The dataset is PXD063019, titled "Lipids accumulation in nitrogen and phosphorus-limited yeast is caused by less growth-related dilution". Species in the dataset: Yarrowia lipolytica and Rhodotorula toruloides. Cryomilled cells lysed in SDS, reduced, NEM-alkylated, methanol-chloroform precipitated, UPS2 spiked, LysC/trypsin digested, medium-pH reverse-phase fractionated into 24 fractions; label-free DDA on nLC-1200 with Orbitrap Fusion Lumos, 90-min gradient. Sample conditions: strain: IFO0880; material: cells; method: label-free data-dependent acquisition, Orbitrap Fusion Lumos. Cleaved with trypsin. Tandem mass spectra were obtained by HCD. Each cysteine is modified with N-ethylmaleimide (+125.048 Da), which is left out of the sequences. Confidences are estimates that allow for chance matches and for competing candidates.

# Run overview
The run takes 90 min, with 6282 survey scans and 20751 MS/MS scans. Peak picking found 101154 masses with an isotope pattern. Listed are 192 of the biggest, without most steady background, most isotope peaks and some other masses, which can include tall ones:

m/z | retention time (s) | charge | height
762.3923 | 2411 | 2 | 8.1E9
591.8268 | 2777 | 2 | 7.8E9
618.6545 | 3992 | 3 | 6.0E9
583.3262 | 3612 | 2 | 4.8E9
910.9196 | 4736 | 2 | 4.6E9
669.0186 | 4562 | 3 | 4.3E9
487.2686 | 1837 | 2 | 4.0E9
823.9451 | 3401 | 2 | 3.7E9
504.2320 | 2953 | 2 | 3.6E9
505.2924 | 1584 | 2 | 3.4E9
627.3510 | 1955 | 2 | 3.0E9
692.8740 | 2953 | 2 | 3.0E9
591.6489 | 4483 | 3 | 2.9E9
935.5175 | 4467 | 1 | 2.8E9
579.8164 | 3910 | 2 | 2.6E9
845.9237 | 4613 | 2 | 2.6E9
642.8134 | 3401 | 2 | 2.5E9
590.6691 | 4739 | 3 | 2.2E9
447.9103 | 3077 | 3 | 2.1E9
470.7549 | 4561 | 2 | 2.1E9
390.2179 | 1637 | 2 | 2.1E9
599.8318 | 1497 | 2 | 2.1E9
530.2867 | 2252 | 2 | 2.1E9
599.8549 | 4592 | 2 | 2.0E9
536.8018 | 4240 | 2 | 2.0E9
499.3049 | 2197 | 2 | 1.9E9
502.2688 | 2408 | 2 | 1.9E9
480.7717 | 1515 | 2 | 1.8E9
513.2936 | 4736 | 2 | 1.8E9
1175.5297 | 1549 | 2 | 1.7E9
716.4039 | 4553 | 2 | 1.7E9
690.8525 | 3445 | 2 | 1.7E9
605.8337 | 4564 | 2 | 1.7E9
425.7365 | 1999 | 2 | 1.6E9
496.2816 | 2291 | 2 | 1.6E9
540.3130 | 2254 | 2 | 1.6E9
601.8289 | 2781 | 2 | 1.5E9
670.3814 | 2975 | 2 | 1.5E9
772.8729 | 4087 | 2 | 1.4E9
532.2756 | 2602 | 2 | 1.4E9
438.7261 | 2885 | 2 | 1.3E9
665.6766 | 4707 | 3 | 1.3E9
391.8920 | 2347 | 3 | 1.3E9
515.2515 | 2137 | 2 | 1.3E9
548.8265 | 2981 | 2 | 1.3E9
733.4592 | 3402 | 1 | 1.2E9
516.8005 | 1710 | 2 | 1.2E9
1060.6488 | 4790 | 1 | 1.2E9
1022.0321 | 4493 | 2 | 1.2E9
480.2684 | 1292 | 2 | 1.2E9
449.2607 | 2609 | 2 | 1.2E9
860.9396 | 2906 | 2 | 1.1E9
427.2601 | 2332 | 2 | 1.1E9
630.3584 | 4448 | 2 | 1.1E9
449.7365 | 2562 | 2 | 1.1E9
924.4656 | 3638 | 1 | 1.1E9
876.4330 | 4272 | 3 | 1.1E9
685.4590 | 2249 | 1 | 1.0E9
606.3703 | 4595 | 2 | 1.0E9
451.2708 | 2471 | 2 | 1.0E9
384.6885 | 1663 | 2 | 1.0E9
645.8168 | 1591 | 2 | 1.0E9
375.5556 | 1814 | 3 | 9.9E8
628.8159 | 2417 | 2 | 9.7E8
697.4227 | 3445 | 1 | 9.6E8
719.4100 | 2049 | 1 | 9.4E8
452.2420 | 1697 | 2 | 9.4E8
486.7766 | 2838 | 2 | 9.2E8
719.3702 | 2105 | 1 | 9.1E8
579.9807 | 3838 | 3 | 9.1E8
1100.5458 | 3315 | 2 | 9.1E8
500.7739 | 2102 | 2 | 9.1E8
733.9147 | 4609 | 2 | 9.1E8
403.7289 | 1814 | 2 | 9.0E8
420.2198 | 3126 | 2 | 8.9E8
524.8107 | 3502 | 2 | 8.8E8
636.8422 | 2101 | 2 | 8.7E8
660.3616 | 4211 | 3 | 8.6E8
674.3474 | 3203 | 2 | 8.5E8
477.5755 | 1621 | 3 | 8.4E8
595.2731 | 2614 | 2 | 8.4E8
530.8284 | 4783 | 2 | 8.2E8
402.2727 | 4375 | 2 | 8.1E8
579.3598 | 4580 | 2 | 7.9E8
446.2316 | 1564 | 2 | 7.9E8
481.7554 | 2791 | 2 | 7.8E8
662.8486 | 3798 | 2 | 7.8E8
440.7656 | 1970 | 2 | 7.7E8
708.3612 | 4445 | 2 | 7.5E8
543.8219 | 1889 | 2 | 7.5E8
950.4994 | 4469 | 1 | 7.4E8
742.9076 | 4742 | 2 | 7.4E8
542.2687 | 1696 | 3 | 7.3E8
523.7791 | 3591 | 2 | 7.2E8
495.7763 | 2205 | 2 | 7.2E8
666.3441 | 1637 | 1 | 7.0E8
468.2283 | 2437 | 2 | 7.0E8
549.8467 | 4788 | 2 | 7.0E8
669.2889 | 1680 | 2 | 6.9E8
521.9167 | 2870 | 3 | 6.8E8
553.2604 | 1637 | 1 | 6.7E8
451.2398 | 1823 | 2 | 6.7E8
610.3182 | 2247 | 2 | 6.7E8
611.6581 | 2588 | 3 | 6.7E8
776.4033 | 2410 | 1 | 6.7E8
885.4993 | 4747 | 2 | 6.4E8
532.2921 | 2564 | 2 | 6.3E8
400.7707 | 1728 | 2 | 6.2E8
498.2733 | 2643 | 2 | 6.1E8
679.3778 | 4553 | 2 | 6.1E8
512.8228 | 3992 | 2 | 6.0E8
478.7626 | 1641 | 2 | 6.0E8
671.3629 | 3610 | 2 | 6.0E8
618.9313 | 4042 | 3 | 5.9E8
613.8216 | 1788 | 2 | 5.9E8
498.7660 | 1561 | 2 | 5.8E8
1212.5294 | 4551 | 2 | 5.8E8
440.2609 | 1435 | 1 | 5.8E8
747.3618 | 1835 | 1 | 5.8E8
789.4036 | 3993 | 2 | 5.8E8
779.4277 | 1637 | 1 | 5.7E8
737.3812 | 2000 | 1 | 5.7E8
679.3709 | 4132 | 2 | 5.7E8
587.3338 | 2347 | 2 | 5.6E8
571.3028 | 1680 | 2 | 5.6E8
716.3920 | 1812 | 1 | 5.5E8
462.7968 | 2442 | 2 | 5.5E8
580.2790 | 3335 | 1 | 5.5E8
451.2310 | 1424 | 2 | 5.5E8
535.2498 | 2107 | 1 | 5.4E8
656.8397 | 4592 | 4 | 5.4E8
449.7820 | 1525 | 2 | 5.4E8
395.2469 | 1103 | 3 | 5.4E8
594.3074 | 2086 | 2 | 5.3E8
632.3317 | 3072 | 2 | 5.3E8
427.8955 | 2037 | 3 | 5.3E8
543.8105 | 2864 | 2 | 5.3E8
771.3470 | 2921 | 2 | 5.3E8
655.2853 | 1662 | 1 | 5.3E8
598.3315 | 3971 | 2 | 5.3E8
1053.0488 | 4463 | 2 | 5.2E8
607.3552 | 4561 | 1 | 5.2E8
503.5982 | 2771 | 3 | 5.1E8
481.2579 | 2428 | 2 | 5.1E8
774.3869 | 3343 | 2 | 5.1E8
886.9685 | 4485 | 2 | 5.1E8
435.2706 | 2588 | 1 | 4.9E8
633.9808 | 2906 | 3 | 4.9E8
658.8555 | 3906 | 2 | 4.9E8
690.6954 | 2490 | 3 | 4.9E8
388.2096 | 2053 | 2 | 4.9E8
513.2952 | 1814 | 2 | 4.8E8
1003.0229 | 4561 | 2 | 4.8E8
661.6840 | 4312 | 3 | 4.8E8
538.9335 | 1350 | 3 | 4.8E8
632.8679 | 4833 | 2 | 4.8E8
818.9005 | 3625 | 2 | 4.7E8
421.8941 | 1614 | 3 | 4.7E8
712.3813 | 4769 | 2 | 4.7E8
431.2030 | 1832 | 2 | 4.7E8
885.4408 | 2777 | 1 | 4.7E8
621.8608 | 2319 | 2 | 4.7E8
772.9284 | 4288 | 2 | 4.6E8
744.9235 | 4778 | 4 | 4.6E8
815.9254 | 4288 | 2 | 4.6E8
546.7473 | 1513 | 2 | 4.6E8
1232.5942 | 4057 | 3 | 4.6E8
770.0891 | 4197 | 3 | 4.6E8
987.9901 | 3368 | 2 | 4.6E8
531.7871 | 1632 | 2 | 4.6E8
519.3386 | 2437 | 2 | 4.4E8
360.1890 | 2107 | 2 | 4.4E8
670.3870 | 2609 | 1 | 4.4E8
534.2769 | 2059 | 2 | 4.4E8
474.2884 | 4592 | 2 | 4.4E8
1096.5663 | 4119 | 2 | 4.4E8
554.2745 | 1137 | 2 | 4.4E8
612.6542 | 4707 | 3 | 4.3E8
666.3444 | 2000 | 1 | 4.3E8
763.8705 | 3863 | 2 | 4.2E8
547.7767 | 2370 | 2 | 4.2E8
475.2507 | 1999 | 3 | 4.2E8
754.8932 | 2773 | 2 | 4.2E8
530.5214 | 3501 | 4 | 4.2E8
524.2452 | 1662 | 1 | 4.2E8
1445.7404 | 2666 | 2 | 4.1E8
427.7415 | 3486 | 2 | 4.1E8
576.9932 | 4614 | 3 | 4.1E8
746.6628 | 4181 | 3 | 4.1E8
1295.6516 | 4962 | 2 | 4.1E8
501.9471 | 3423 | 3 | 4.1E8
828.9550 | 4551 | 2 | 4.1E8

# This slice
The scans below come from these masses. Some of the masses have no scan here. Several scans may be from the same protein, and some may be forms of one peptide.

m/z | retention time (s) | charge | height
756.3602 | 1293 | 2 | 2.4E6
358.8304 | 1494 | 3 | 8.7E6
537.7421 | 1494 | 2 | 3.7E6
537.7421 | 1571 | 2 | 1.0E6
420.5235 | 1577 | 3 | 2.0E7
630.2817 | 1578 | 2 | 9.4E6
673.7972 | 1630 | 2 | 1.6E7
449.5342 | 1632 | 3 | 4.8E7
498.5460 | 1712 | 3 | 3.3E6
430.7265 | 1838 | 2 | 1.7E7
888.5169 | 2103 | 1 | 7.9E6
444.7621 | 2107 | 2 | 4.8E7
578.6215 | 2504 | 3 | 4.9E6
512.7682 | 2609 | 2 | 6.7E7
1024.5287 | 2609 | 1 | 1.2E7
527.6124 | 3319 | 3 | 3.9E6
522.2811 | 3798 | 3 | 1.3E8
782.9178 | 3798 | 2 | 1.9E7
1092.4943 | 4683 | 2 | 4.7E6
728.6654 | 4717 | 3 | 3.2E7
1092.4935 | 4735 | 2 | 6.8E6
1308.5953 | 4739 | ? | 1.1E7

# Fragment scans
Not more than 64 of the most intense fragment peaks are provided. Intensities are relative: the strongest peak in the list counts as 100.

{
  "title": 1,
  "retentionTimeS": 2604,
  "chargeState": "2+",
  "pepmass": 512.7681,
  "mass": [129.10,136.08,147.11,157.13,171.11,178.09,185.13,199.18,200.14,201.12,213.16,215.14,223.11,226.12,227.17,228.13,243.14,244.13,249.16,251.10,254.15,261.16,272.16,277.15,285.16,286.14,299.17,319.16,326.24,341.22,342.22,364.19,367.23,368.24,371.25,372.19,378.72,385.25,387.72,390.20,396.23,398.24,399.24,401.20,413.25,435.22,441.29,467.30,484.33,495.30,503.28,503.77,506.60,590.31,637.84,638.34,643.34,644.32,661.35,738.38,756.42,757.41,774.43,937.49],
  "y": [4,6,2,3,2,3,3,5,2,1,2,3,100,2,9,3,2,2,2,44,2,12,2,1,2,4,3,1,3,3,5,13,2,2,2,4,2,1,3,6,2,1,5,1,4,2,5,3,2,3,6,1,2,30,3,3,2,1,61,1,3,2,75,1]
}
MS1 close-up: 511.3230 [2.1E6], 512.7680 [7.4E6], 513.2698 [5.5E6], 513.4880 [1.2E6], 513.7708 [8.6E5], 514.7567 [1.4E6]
Matched peaks: 129.10 -> y1-H2O; 136.08 -> Imm-Y; 147.11 -> y1; 157.13 -> int. LA-CO; 185.13 -> int. LA; 201.12 -> int. SL; 215.14 -> int. LE-CO; 223.11 -> a2; 243.14 -> int. LE; 244.13 -> y2-NH3; 249.16 -> int. YL-CO; 251.10 -> b2; 261.16 -> y2; 277.15 -> int. YL; 364.19 -> b3; 372.19 -> y3-H2O; 378.72 -> y7-H2O++; 387.72 -> y7++; 390.20 -> y3; 401.20 -> int. ASLE; 435.22 -> b4; 503.28 -> y4; 590.31 -> y5; 643.34 -> y6-H2O; 644.32 -> y6-NH3; 661.35 -> y6; 756.42 -> y7-H2O; 757.41 -> y7-NH3; 774.43 -> y7; 937.49 -> y8
Assignment: SYLASLENK 0.99

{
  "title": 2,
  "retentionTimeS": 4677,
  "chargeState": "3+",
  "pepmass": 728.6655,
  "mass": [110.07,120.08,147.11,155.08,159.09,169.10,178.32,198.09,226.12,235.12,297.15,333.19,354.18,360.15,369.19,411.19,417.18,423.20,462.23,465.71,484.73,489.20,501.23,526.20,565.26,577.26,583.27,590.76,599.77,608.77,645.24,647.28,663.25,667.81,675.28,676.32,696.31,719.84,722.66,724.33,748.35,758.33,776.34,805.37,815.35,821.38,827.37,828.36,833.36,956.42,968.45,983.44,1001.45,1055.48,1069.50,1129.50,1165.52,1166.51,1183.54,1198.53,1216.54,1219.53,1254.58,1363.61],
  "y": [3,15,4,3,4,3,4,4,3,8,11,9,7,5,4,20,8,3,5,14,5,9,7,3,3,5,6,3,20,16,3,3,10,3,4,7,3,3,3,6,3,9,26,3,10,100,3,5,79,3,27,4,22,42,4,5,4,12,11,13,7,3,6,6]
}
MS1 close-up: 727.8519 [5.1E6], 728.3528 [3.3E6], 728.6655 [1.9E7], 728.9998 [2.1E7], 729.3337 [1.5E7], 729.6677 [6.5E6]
Matched peaks: 110.07 -> Imm-H; 120.08 -> Imm-F; 147.11 -> y1; 155.08 -> int. GP; 159.09 -> Imm-W; 169.10 -> int. PA; 226.12 -> int. GPA; 235.12 -> b2; 297.15 -> int. PAQ; 333.19 -> y2; 354.18 -> int. GPAQ; 360.15 -> int. PFD; 411.19 -> y6++; 417.18 -> b7++; 462.23 -> y3; 465.71 -> b8++; 484.73 -> y7++; 489.20 -> int. PFDE; 501.23 -> b9++; 526.20 -> int. PCEA; 565.26 -> b10++; 577.26 -> y4; 583.27 -> y9-H2O++; 599.77 -> b11-H2O++; 608.77 -> b11++; 645.24 -> b5-H2O; 663.25 -> b5; 667.81 -> y11-NH3++; 675.28 -> int. PFDEW; 676.32 -> y11++; 722.66 -> p-H2O+++; 724.33 -> y5; 748.35 -> a6; 758.33 -> b6-H2O; 776.34 -> b6; 805.37 -> a7; 815.35 -> b7-H2O; 821.38 -> y6; 833.36 -> b7; 968.45 -> y7; 983.44 -> b9-H2O; 1001.45 -> b9; 1055.48 -> y8; 1129.50 -> b10; 1165.52 -> y9-H2O; 1166.51 -> y9-NH3; 1183.54 -> y9; 1198.53 -> b11-H2O; 1216.54 -> b11; 1254.58 -> y10; 1363.61 -> b12
Assignment: HPCEALGPAQSFPFDEWK 0.99

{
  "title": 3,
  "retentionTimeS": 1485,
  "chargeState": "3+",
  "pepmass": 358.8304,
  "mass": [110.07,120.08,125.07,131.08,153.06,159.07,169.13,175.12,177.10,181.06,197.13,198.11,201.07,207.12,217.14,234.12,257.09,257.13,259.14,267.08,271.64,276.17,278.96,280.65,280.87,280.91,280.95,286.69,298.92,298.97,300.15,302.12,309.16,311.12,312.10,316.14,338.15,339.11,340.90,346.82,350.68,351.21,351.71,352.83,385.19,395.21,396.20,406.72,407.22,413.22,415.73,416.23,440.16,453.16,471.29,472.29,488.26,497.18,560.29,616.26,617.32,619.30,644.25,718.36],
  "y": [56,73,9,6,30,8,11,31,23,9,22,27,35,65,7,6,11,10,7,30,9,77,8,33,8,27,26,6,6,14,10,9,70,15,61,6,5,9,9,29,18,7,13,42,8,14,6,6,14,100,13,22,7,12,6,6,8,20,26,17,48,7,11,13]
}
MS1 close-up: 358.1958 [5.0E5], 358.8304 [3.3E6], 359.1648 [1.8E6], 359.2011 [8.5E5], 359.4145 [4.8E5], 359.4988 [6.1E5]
Matched peaks: 110.07 -> Imm-H; 120.08 -> Imm-F; 131.08 -> int. TG-CO; 159.07 -> int. TG; 175.12 -> y1; 198.11 -> y3-H2O++; 207.12 -> y3++; 259.14 -> y2-NH3; 271.64 -> y4-H2O++; 276.17 -> y2; 280.65 -> y4++; 300.15 -> y5-H2O++; 309.16 -> y5++; 316.14 -> y7+++; 339.11 -> b2-H2O; 350.68 -> y6-H2O++; 352.83 -> p-H2O+++; 395.21 -> y3-H2O; 396.20 -> y3-NH3; 413.22 -> y3; 440.16 -> b3-H2O; 497.18 -> b4-H2O; 560.29 -> y4; 617.32 -> y5; 644.25 -> b5-H2O; 718.36 -> y6
Assignment: QCTGFHTR 0.99

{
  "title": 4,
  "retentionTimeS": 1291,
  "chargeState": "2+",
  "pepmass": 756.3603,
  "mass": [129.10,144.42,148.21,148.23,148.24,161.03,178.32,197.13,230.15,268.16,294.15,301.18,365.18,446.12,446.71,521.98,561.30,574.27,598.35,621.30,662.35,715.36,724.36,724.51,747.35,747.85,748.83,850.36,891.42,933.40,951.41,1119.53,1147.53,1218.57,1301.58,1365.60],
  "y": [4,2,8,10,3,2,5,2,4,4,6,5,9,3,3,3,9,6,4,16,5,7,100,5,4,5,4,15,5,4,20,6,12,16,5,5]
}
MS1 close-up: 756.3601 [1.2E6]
Matched peaks: 129.10 -> y1-H2O; 197.13 -> int. PV; 230.15 -> y2-CH4SO; 268.16 -> int. PVA; 294.15 -> y2; 365.18 -> y3; 561.30 -> y5; 574.27 -> b10++; 598.35 -> y6-CH4SO; 621.30 -> b5; 662.35 -> y6; 724.36 -> p-CH4SO++; 747.35 -> p-H2O++; 747.85 -> p-NH3++; 850.36 -> b7; 891.42 -> y8; 933.40 -> b8-H2O; 951.41 -> b8; 1119.53 -> a10; 1147.53 -> b10; 1218.57 -> b11; 1365.60 -> b12
Assignment: RVYSN[+0.9840]NDTPVAM[+15.9949]K 0.98

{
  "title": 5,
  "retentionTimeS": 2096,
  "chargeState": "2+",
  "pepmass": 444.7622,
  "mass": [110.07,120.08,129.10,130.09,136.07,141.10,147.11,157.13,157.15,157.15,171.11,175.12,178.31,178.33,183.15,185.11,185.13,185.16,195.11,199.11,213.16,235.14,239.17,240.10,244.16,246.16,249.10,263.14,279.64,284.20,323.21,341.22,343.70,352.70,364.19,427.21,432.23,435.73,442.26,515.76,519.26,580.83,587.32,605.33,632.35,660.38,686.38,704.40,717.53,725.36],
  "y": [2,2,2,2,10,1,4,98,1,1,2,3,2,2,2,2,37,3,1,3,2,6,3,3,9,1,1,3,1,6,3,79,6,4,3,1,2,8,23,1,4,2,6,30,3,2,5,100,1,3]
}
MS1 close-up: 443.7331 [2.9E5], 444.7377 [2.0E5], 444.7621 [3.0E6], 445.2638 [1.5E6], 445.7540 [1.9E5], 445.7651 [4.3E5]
Matched peaks: 129.10 -> y1-H2O; 130.09 -> y1-NH3; 136.07 -> Imm-Y; 147.11 -> y1; 157.13 -> a2; 171.11 -> int. TP-CO; 185.13 -> b2; 185.16 -> int. IV-CO; 195.11 -> int. PP; 199.11 -> int. TP; 213.16 -> int. IV; 235.14 -> int. VY-CO; 244.16 -> y2; 263.14 -> int. VY; 284.20 -> b3; 323.21 -> y3-H2O; 341.22 -> y3; 343.70 -> y6-H2O++; 352.70 -> y6++; 364.19 -> int. VYT; 442.26 -> y4; 587.32 -> y5-H2O; 605.33 -> y5; 686.38 -> y6-H2O; 704.40 -> y6
Assignment: AIVYTPPK 0.99

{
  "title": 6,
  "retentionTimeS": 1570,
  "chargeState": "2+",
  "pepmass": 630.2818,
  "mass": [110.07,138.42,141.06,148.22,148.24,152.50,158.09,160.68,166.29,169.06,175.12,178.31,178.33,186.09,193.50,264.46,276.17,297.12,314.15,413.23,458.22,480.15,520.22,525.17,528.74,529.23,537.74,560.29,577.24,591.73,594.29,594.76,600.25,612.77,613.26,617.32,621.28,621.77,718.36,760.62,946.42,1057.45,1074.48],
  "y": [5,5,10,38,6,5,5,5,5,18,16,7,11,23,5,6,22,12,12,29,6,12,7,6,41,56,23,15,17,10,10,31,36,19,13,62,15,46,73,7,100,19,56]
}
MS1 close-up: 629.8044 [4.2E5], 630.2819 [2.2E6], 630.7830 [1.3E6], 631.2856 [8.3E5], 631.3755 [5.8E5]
Relative to scan 3, the neutral mass is about 185.08 Da heavier. The peaks in common include that scan's y1, y2, y3, y4, y5 and y6.
Matched peaks: 110.07 -> Imm-H; 158.09 -> a2; 169.06 -> b2-NH3; 175.12 -> y1; 186.09 -> b2; 276.17 -> y2; 297.12 -> b3-NH3; 314.15 -> b3; 413.23 -> y3; 525.17 -> b4-NH3; 528.74 -> y8-H2O++; 529.23 -> y8-NH3++; 537.74 -> y8++; 560.29 -> y4; 594.76 -> y9++; 617.32 -> y5; 621.28 -> p-H2O++; 621.77 -> p-NH3++; 718.36 -> y6; 946.42 -> y7; 1057.45 -> y8-NH3; 1074.48 -> y8
Assignment: ANQCTGFHTR 0.99

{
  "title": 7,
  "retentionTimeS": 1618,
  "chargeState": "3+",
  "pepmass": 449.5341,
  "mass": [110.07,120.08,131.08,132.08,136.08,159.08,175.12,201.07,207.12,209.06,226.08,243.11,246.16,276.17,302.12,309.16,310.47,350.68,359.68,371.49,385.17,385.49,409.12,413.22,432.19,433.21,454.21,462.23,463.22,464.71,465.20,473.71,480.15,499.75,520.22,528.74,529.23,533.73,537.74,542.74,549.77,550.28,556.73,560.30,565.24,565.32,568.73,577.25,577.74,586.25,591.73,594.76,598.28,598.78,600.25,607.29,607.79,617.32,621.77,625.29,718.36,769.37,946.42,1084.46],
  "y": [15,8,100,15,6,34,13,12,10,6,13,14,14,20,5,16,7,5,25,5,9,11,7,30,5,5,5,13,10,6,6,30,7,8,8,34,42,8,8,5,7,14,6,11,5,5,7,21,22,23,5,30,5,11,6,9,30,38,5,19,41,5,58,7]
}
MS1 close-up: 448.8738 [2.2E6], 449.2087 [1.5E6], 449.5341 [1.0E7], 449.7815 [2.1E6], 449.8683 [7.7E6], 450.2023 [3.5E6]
Relative to scan 6, this peptide measures about 87.03 Da heavier. Recurring here: that scan's y2, y3, y4, y5, y6, y7, y8++ and y9++.
Matched peaks: 110.07 -> Imm-H; 120.08 -> Imm-F; 131.08 -> a2; 159.08 -> b2; 175.12 -> y1; 207.12 -> y3++; 243.11 -> int. NQ; 276.17 -> y2; 309.16 -> y5++; 350.68 -> y6-H2O++; 359.68 -> y6++; 413.22 -> y3; 464.71 -> y7-H2O++; 465.20 -> y7-NH3++; 473.71 -> y7++; 528.74 -> y8-H2O++; 529.23 -> y8-NH3++; 537.74 -> y8++; 560.30 -> y4; 577.74 -> b10-H2O++; 586.25 -> y9-NH3++; 594.76 -> y9++; 617.32 -> y5; 621.77 -> y10-NH3++; 718.36 -> y6; 946.42 -> y7
Assignment: SANQCTGFHTR 0.99

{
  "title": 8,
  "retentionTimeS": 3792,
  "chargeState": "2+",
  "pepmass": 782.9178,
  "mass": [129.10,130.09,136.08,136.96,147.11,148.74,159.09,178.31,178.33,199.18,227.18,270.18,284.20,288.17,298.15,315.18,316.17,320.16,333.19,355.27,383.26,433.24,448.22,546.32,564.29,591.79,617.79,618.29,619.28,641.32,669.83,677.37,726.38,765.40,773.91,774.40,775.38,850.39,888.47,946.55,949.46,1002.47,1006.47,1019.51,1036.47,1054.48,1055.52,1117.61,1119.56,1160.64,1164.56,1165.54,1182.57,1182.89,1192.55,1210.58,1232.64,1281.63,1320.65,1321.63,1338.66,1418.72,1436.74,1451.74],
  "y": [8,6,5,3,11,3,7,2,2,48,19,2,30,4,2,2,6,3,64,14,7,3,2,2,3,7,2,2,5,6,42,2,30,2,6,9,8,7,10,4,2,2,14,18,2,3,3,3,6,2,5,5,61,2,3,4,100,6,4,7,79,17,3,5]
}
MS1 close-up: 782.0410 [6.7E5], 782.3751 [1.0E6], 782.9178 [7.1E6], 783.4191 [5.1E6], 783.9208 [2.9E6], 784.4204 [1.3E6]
Matched peaks: 129.10 -> y1-H2O; 130.09 -> y1-NH3; 136.08 -> Imm-Y; 147.11 -> y1; 159.09 -> Imm-W; 199.18 -> a2; 227.18 -> b2; 270.18 -> int. IGV; 284.20 -> b3; 315.18 -> y2-H2O; 316.17 -> y2-NH3; 320.16 -> int. GVY; 333.19 -> y2; 355.27 -> a4; 383.26 -> b4; 433.24 -> int. IGVY; 448.22 -> y3; 546.32 -> b5; 591.79 -> y9++; 619.28 -> y5; 641.32 -> y10++; 669.83 -> y11++; 677.37 -> b6; 726.38 -> y12++; 773.91 -> p-H2O++; 774.40 -> p-NH3++; 775.38 -> y6; 888.47 -> y7; 946.55 -> b8; 1019.51 -> y8; 1117.61 -> b10; 1164.56 -> y9-H2O; 1165.54 -> y9-NH3; 1182.57 -> y9; 1232.64 -> b11; 1281.63 -> y10; 1320.65 -> y11-H2O; 1321.63 -> y11-NH3; 1338.66 -> y11; 1418.72 -> b12; 1451.74 -> y12
Assignment: IIGVYMIRGNDWK 0.99

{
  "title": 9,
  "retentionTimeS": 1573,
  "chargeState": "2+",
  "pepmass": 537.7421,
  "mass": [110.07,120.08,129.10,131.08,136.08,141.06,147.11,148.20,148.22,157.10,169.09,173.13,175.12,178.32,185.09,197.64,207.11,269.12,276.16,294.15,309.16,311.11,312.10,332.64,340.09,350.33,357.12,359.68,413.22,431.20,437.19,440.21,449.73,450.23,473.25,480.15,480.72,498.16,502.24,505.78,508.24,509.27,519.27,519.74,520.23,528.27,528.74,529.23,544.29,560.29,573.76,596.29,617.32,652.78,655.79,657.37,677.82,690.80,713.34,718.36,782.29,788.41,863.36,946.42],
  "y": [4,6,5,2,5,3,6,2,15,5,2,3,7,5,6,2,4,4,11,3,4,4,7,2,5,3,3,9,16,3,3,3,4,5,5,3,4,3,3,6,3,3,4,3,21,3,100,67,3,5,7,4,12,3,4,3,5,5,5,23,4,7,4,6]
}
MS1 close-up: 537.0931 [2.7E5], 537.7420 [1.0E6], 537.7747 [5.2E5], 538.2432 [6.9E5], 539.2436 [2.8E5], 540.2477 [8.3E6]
The same neutral mass as scan 3, at another charge. Recurring here: scan 3's y1, y2, y3, y4, y5, y5++ and y6.
Matched peaks: 110.07 -> Imm-H; 120.08 -> Imm-F; 175.12 -> y1; 276.16 -> y2; 309.16 -> y5++; 340.09 -> b2-NH3; 357.12 -> b2; 359.68 -> y6++; 413.22 -> y3; 498.16 -> b4-NH3; 528.74 -> p-H2O++; 529.23 -> p-NH3++; 560.29 -> y4; 617.32 -> y5; 718.36 -> y6; 782.29 -> b6-NH3; 946.42 -> y7
Assignment: QCTGFHTR 0.99

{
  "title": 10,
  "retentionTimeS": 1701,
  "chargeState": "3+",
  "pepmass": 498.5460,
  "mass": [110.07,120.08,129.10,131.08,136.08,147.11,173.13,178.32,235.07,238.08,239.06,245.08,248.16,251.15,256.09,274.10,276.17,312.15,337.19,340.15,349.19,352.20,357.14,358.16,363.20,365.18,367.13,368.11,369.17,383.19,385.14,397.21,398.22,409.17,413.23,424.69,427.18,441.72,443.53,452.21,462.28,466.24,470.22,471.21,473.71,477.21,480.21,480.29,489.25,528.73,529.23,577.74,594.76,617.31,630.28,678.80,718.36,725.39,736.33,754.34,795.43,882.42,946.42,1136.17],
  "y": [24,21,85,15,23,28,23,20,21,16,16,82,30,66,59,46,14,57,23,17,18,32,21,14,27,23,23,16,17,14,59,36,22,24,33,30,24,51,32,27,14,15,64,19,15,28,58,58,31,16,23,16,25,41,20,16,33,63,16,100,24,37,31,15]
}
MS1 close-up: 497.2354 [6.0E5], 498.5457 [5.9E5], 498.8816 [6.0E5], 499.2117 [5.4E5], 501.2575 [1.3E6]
Against scan 7, this peptide measures about 147.04 Da heavier. The peaks in common include that scan's y2, y3, y5, y6, y7, y7++ and y9++.
Matched peaks: 110.07 -> Imm-H; 120.08 -> Imm-F; 235.07 -> b2; 276.17 -> y2; 413.23 -> y3; 473.71 -> y7++; 477.21 -> p-CH4SO+++; 528.73 -> y8-H2O++; 529.23 -> y8-NH3++; 594.76 -> y9++; 617.31 -> y5; 630.28 -> y10++; 718.36 -> y6; 946.42 -> y7
Assignment: M[+15.9949]SANQCTGFHTR 0.99

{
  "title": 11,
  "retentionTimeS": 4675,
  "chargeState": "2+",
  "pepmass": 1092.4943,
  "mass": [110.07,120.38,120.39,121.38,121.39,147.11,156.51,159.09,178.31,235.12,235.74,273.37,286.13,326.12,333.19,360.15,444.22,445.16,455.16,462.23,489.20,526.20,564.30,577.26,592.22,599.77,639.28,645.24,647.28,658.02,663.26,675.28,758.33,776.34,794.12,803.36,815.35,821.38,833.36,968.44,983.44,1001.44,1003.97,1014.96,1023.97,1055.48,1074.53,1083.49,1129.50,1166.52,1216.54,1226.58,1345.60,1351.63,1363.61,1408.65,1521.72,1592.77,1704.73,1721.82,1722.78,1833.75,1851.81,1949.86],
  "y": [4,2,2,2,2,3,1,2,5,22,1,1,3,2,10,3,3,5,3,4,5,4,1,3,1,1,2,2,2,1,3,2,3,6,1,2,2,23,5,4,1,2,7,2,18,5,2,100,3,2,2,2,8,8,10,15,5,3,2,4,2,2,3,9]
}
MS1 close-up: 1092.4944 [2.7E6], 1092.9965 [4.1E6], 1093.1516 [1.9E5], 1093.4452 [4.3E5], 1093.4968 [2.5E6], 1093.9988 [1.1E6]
Same neutral mass as scan 2, at another charge and at about the same time. Shared peaks include scan 2's b12, y1, y2, y3, y4, y6, y7 and y8.
Matched peaks: 110.07 -> Imm-H; 147.11 -> y1; 159.09 -> Imm-W; 235.12 -> b2; 326.12 -> int. PC; 333.19 -> y2; 360.15 -> int. PFD; 444.22 -> y3-H2O; 445.16 -> b3-H2O; 455.16 -> int. PCE; 462.23 -> y3; 489.20 -> int. PFDE; 577.26 -> y4; 592.22 -> b4; 599.77 -> b11-H2O++; 639.28 -> int. PCEAL; 645.24 -> b5-H2O; 663.26 -> b5; 758.33 -> b6-H2O; 776.34 -> b6; 803.36 -> y6-H2O; 815.35 -> b7-H2O; 821.38 -> y6; 833.36 -> b7; 968.44 -> y7; 983.44 -> b9-H2O; 1001.44 -> b9; 1014.96 -> y17-H2O++; 1023.97 -> y17++; 1055.48 -> y8; 1083.49 -> p-H2O++; 1129.50 -> b10; 1166.52 -> y9-NH3; 1216.54 -> b11; 1345.60 -> b12-H2O; 1351.63 -> y11; 1363.61 -> b12; 1408.65 -> y12; 1521.72 -> y13; 1592.77 -> y14; 1704.73 -> b15-H2O; 1721.82 -> y15; 1722.78 -> b15; 1851.81 -> b16; 1949.86 -> y16
Assignment: HPCEALGPAQSFPFDEWK 0.99

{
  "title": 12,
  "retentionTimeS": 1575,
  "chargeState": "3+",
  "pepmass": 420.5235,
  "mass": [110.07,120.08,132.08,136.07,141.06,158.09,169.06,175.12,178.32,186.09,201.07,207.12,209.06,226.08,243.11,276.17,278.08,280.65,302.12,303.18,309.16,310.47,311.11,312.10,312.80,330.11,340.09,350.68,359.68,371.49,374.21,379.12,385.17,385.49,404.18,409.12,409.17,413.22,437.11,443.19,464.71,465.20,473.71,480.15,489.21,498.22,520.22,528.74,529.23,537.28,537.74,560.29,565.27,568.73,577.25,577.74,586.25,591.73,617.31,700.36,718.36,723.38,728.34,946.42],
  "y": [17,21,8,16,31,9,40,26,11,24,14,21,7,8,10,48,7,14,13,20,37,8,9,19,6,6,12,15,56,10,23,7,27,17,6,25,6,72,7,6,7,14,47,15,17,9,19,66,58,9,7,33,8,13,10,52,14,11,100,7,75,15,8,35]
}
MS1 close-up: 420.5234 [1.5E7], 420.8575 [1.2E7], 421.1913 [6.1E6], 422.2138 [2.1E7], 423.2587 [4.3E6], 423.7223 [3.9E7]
Same neutral mass as scan 6, in a different charge state and at about the same time. Shared peaks include scan 6's y1, y2, y3, y4, y5, y6, y7 and y8++.
Matched peaks: 110.07 -> Imm-H; 120.08 -> Imm-F; 158.09 -> a2; 169.06 -> b2-NH3; 175.12 -> y1; 186.09 -> b2; 207.12 -> y3++; 243.11 -> int. NQ; 276.17 -> y2; 280.65 -> y4++; 302.12 -> int. CT-CO; 309.16 -> y5++; 312.10 -> int. CT-H2O; 330.11 -> int. CT; 350.68 -> y6-H2O++; 359.68 -> y6++; 413.22 -> y3; 464.71 -> y7-H2O++; 465.20 -> y7-NH3++; 473.71 -> y7++; 528.74 -> y8-H2O++; 529.23 -> y8-NH3++; 537.74 -> y8++; 560.29 -> y4; 586.25 -> y9-NH3++; 617.31 -> y5; 718.36 -> y6; 946.42 -> y7
Assignment: ANQCTGFHTR 0.99

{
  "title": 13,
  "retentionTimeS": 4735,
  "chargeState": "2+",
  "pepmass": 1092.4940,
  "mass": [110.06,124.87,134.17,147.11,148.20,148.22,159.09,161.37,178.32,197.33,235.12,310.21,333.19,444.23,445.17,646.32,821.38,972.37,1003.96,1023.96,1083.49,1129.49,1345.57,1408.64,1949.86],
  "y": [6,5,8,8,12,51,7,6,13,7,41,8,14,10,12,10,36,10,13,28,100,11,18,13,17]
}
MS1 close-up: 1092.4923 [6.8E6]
The same precursor as scan 11. Recurring here: scan 11's b2, b10, y1, y2, y6, y12, y16 and y17++.
Matched peaks: 147.11 -> y1; 159.09 -> Imm-W; 235.12 -> b2; 333.19 -> y2; 444.23 -> y3-H2O; 445.17 -> b3-H2O; 821.38 -> y6; 1023.96 -> y17++; 1083.49 -> p-H2O++; 1129.49 -> b10; 1345.57 -> b12-H2O; 1408.64 -> y12; 1949.86 -> y16
Assignment: HPCEALGPAQSFPFDEWK 0.90

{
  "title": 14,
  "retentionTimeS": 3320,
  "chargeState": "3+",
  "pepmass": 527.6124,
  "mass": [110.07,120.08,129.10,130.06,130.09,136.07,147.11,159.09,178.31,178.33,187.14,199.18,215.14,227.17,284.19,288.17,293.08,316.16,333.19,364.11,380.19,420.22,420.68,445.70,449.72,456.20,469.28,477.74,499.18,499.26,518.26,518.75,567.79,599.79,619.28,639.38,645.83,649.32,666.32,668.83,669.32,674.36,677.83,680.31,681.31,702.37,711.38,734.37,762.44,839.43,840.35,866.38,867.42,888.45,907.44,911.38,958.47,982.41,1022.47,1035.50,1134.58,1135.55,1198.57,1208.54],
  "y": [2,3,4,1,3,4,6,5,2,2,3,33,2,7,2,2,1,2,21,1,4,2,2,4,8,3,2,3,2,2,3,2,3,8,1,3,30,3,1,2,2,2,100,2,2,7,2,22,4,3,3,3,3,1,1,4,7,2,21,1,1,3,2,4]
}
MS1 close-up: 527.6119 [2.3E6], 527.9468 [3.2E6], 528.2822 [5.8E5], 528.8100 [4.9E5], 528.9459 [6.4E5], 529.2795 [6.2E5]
Compared with scan 8, the neutral mass is about 15.99 Da heavier. The peaks in common include that scan's b2, b3, y1, y2, y5 and y7. Shifted by that mass, divided by the ion's charge: that scan's y8 to 1035.50, y9 to 1198.57, y9++ to 599.79, y10++ to 649.32, y11++ to 677.83.
Matched peaks: 129.10 -> y1-H2O; 130.09 -> y1-NH3; 136.07 -> Imm-Y; 147.11 -> y1; 159.09 -> Imm-W; 199.18 -> a2; 227.17 -> b2; 284.19 -> b3; 316.16 -> y2-NH3; 333.19 -> y2; 518.26 -> y8++; 567.79 -> y9-CH4SO++; 599.79 -> y9++; 619.28 -> y5; 645.83 -> y11-CH4SO++; 649.32 -> y10++; 668.83 -> y11-H2O++; 669.32 -> y11-NH3++; 677.83 -> y11++; 702.37 -> y12-CH4SO++; 734.37 -> y12++; 888.45 -> y7; 1035.50 -> y8; 1198.57 -> y9
Assignment: IIGVYM[+15.9949]IRGNDWK 0.99

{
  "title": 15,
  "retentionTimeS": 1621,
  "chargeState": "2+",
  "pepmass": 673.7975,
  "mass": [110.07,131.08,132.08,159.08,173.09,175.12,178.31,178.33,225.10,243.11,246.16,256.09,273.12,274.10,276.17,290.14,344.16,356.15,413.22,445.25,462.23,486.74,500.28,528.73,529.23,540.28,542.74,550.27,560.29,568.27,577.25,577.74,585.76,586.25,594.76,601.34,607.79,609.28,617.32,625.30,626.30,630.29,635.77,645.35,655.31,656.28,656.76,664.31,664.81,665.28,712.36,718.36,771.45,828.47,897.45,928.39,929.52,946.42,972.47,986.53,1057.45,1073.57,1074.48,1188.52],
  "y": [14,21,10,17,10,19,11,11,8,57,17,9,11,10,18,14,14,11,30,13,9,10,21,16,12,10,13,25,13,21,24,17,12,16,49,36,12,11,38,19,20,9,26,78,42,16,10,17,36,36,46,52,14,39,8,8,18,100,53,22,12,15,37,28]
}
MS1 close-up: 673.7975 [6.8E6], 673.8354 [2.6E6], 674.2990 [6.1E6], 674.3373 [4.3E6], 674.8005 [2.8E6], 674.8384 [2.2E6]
Same neutral mass as scan 7, at another charge and at about the same time. Shared peaks include that scan's y1, y2, y3, y4, y5, y6, y7 and y9++.
Matched peaks: 110.07 -> Imm-H; 131.08 -> a2; 159.08 -> b2; 175.12 -> y1; 243.11 -> int. NQ; 256.09 -> b3-NH3; 273.12 -> b3; 276.17 -> y2; 413.22 -> y3; 528.73 -> y8-H2O++; 529.23 -> y8-NH3++; 560.29 -> y4; 577.74 -> b10-H2O++; 585.76 -> y9-H2O++; 586.25 -> y9-NH3++; 594.76 -> y9++; 617.32 -> y5; 630.29 -> y10++; 665.28 -> p-NH3++; 718.36 -> y6; 946.42 -> y7; 1057.45 -> y8-NH3; 1074.48 -> y8; 1188.52 -> y9
Assignment: SANQCTGFHTR 0.99

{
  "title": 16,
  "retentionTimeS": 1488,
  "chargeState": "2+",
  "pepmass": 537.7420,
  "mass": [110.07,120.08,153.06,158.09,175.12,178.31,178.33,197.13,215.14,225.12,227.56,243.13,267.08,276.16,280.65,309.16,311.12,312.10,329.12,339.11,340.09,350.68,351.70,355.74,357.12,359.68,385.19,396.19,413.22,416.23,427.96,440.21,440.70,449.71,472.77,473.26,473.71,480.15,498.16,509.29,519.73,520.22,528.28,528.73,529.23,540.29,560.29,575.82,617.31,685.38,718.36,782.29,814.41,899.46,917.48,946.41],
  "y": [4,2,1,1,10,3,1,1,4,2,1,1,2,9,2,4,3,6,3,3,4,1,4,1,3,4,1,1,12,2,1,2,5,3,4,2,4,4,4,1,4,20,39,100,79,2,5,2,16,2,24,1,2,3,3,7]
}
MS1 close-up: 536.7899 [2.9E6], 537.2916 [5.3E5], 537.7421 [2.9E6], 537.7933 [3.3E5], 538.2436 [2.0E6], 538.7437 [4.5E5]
Same neutral mass as scan 3, at another charge and at about the same time. Recurring here: that scan's y1, y2, y3, y4, y4++, y5, y5++ and y6.
Matched peaks: 110.07 -> Imm-H; 120.08 -> Imm-F; 158.09 -> y1-NH3; 175.12 -> y1; 276.16 -> y2; 280.65 -> y4++; 309.16 -> y5++; 329.12 -> a2; 339.11 -> b2-H2O; 340.09 -> b2-NH3; 350.68 -> y6-H2O++; 357.12 -> b2; 359.68 -> y6++; 413.22 -> y3; 473.71 -> y7++; 498.16 -> b4-NH3; 528.73 -> p-H2O++; 529.23 -> p-NH3++; 560.29 -> y4; 617.31 -> y5; 718.36 -> y6; 946.41 -> y7
Assignment: QCTGFHTR 0.99

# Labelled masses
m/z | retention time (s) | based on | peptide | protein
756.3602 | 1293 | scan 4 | RVYSN[+0.9840]NDTPVAM[+15.9949]K | Elongation factor 1-gamma 1 (A0A0K3CL51)
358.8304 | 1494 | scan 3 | QCTGFHTR | Elongation factor 1-gamma 1 (A0A0K3CL51)
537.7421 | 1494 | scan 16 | QCTGFHTR | Elongation factor 1-gamma 1 (A0A0K3CL51)
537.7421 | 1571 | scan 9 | QCTGFHTR | Elongation factor 1-gamma 1 (A0A0K3CL51)
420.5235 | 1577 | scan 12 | ANQCTGFHTR | Elongation factor 1-gamma 1 (A0A0K3CL51)
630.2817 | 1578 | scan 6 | ANQCTGFHTR | Elongation factor 1-gamma 1 (A0A0K3CL51)
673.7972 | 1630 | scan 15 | SANQCTGFHTR | Elongation factor 1-gamma 1 (A0A0K3CL51)
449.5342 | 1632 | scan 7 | SANQCTGFHTR | Elongation factor 1-gamma 1 (A0A0K3CL51)
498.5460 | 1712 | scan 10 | M[+15.9949]SANQCTGFHTR | Elongation factor 1-gamma 1 (A0A0K3CL51)
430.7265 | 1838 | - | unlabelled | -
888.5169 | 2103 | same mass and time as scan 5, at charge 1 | AIVYTPPK | Elongation factor 1-gamma 1 (A0A0K3CL51)
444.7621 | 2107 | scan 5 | AIVYTPPK | Elongation factor 1-gamma 1 (A0A0K3CL51)
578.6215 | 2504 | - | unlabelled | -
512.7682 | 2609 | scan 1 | SYLASLENK | Elongation factor 1-gamma 1 (A0A0K3CL51)
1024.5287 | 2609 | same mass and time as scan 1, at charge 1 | SYLASLENK | Elongation factor 1-gamma 1 (A0A0K3CL51)
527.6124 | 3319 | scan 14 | IIGVYM[+15.9949]IRGNDWK | Elongation factor 1-gamma 1 (A0A0K3CL51)
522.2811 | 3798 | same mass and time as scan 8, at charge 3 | IIGVYMIRGNDWK | Elongation factor 1-gamma 1 (A0A0K3CL51)
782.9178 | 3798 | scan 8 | IIGVYMIRGNDWK | Elongation factor 1-gamma 1 (A0A0K3CL51)
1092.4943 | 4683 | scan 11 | HPCEALGPAQSFPFDEWK | Elongation factor 1-gamma 1 (A0A0K3CL51)
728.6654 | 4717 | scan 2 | HPCEALGPAQSFPFDEWK | Elongation factor 1-gamma 1 (A0A0K3CL51)
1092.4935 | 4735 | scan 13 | HPCEALGPAQSFPFDEWK | Elongation factor 1-gamma 1 (A0A0K3CL51)
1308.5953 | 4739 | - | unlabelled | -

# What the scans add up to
- Scans 1, 2, 3, 4, 5, 6, 7, 8, 9, 10, 11, 12, 13, 14, 15 and 16: 9 peptides of Elongation factor 1-gamma 1 (FGENESH: predicted gene_11.40, A0A0K3CL51). These scans cover residues 71-79, 212-219, 255-285, 314-325 and 348-360 of its 408 residues.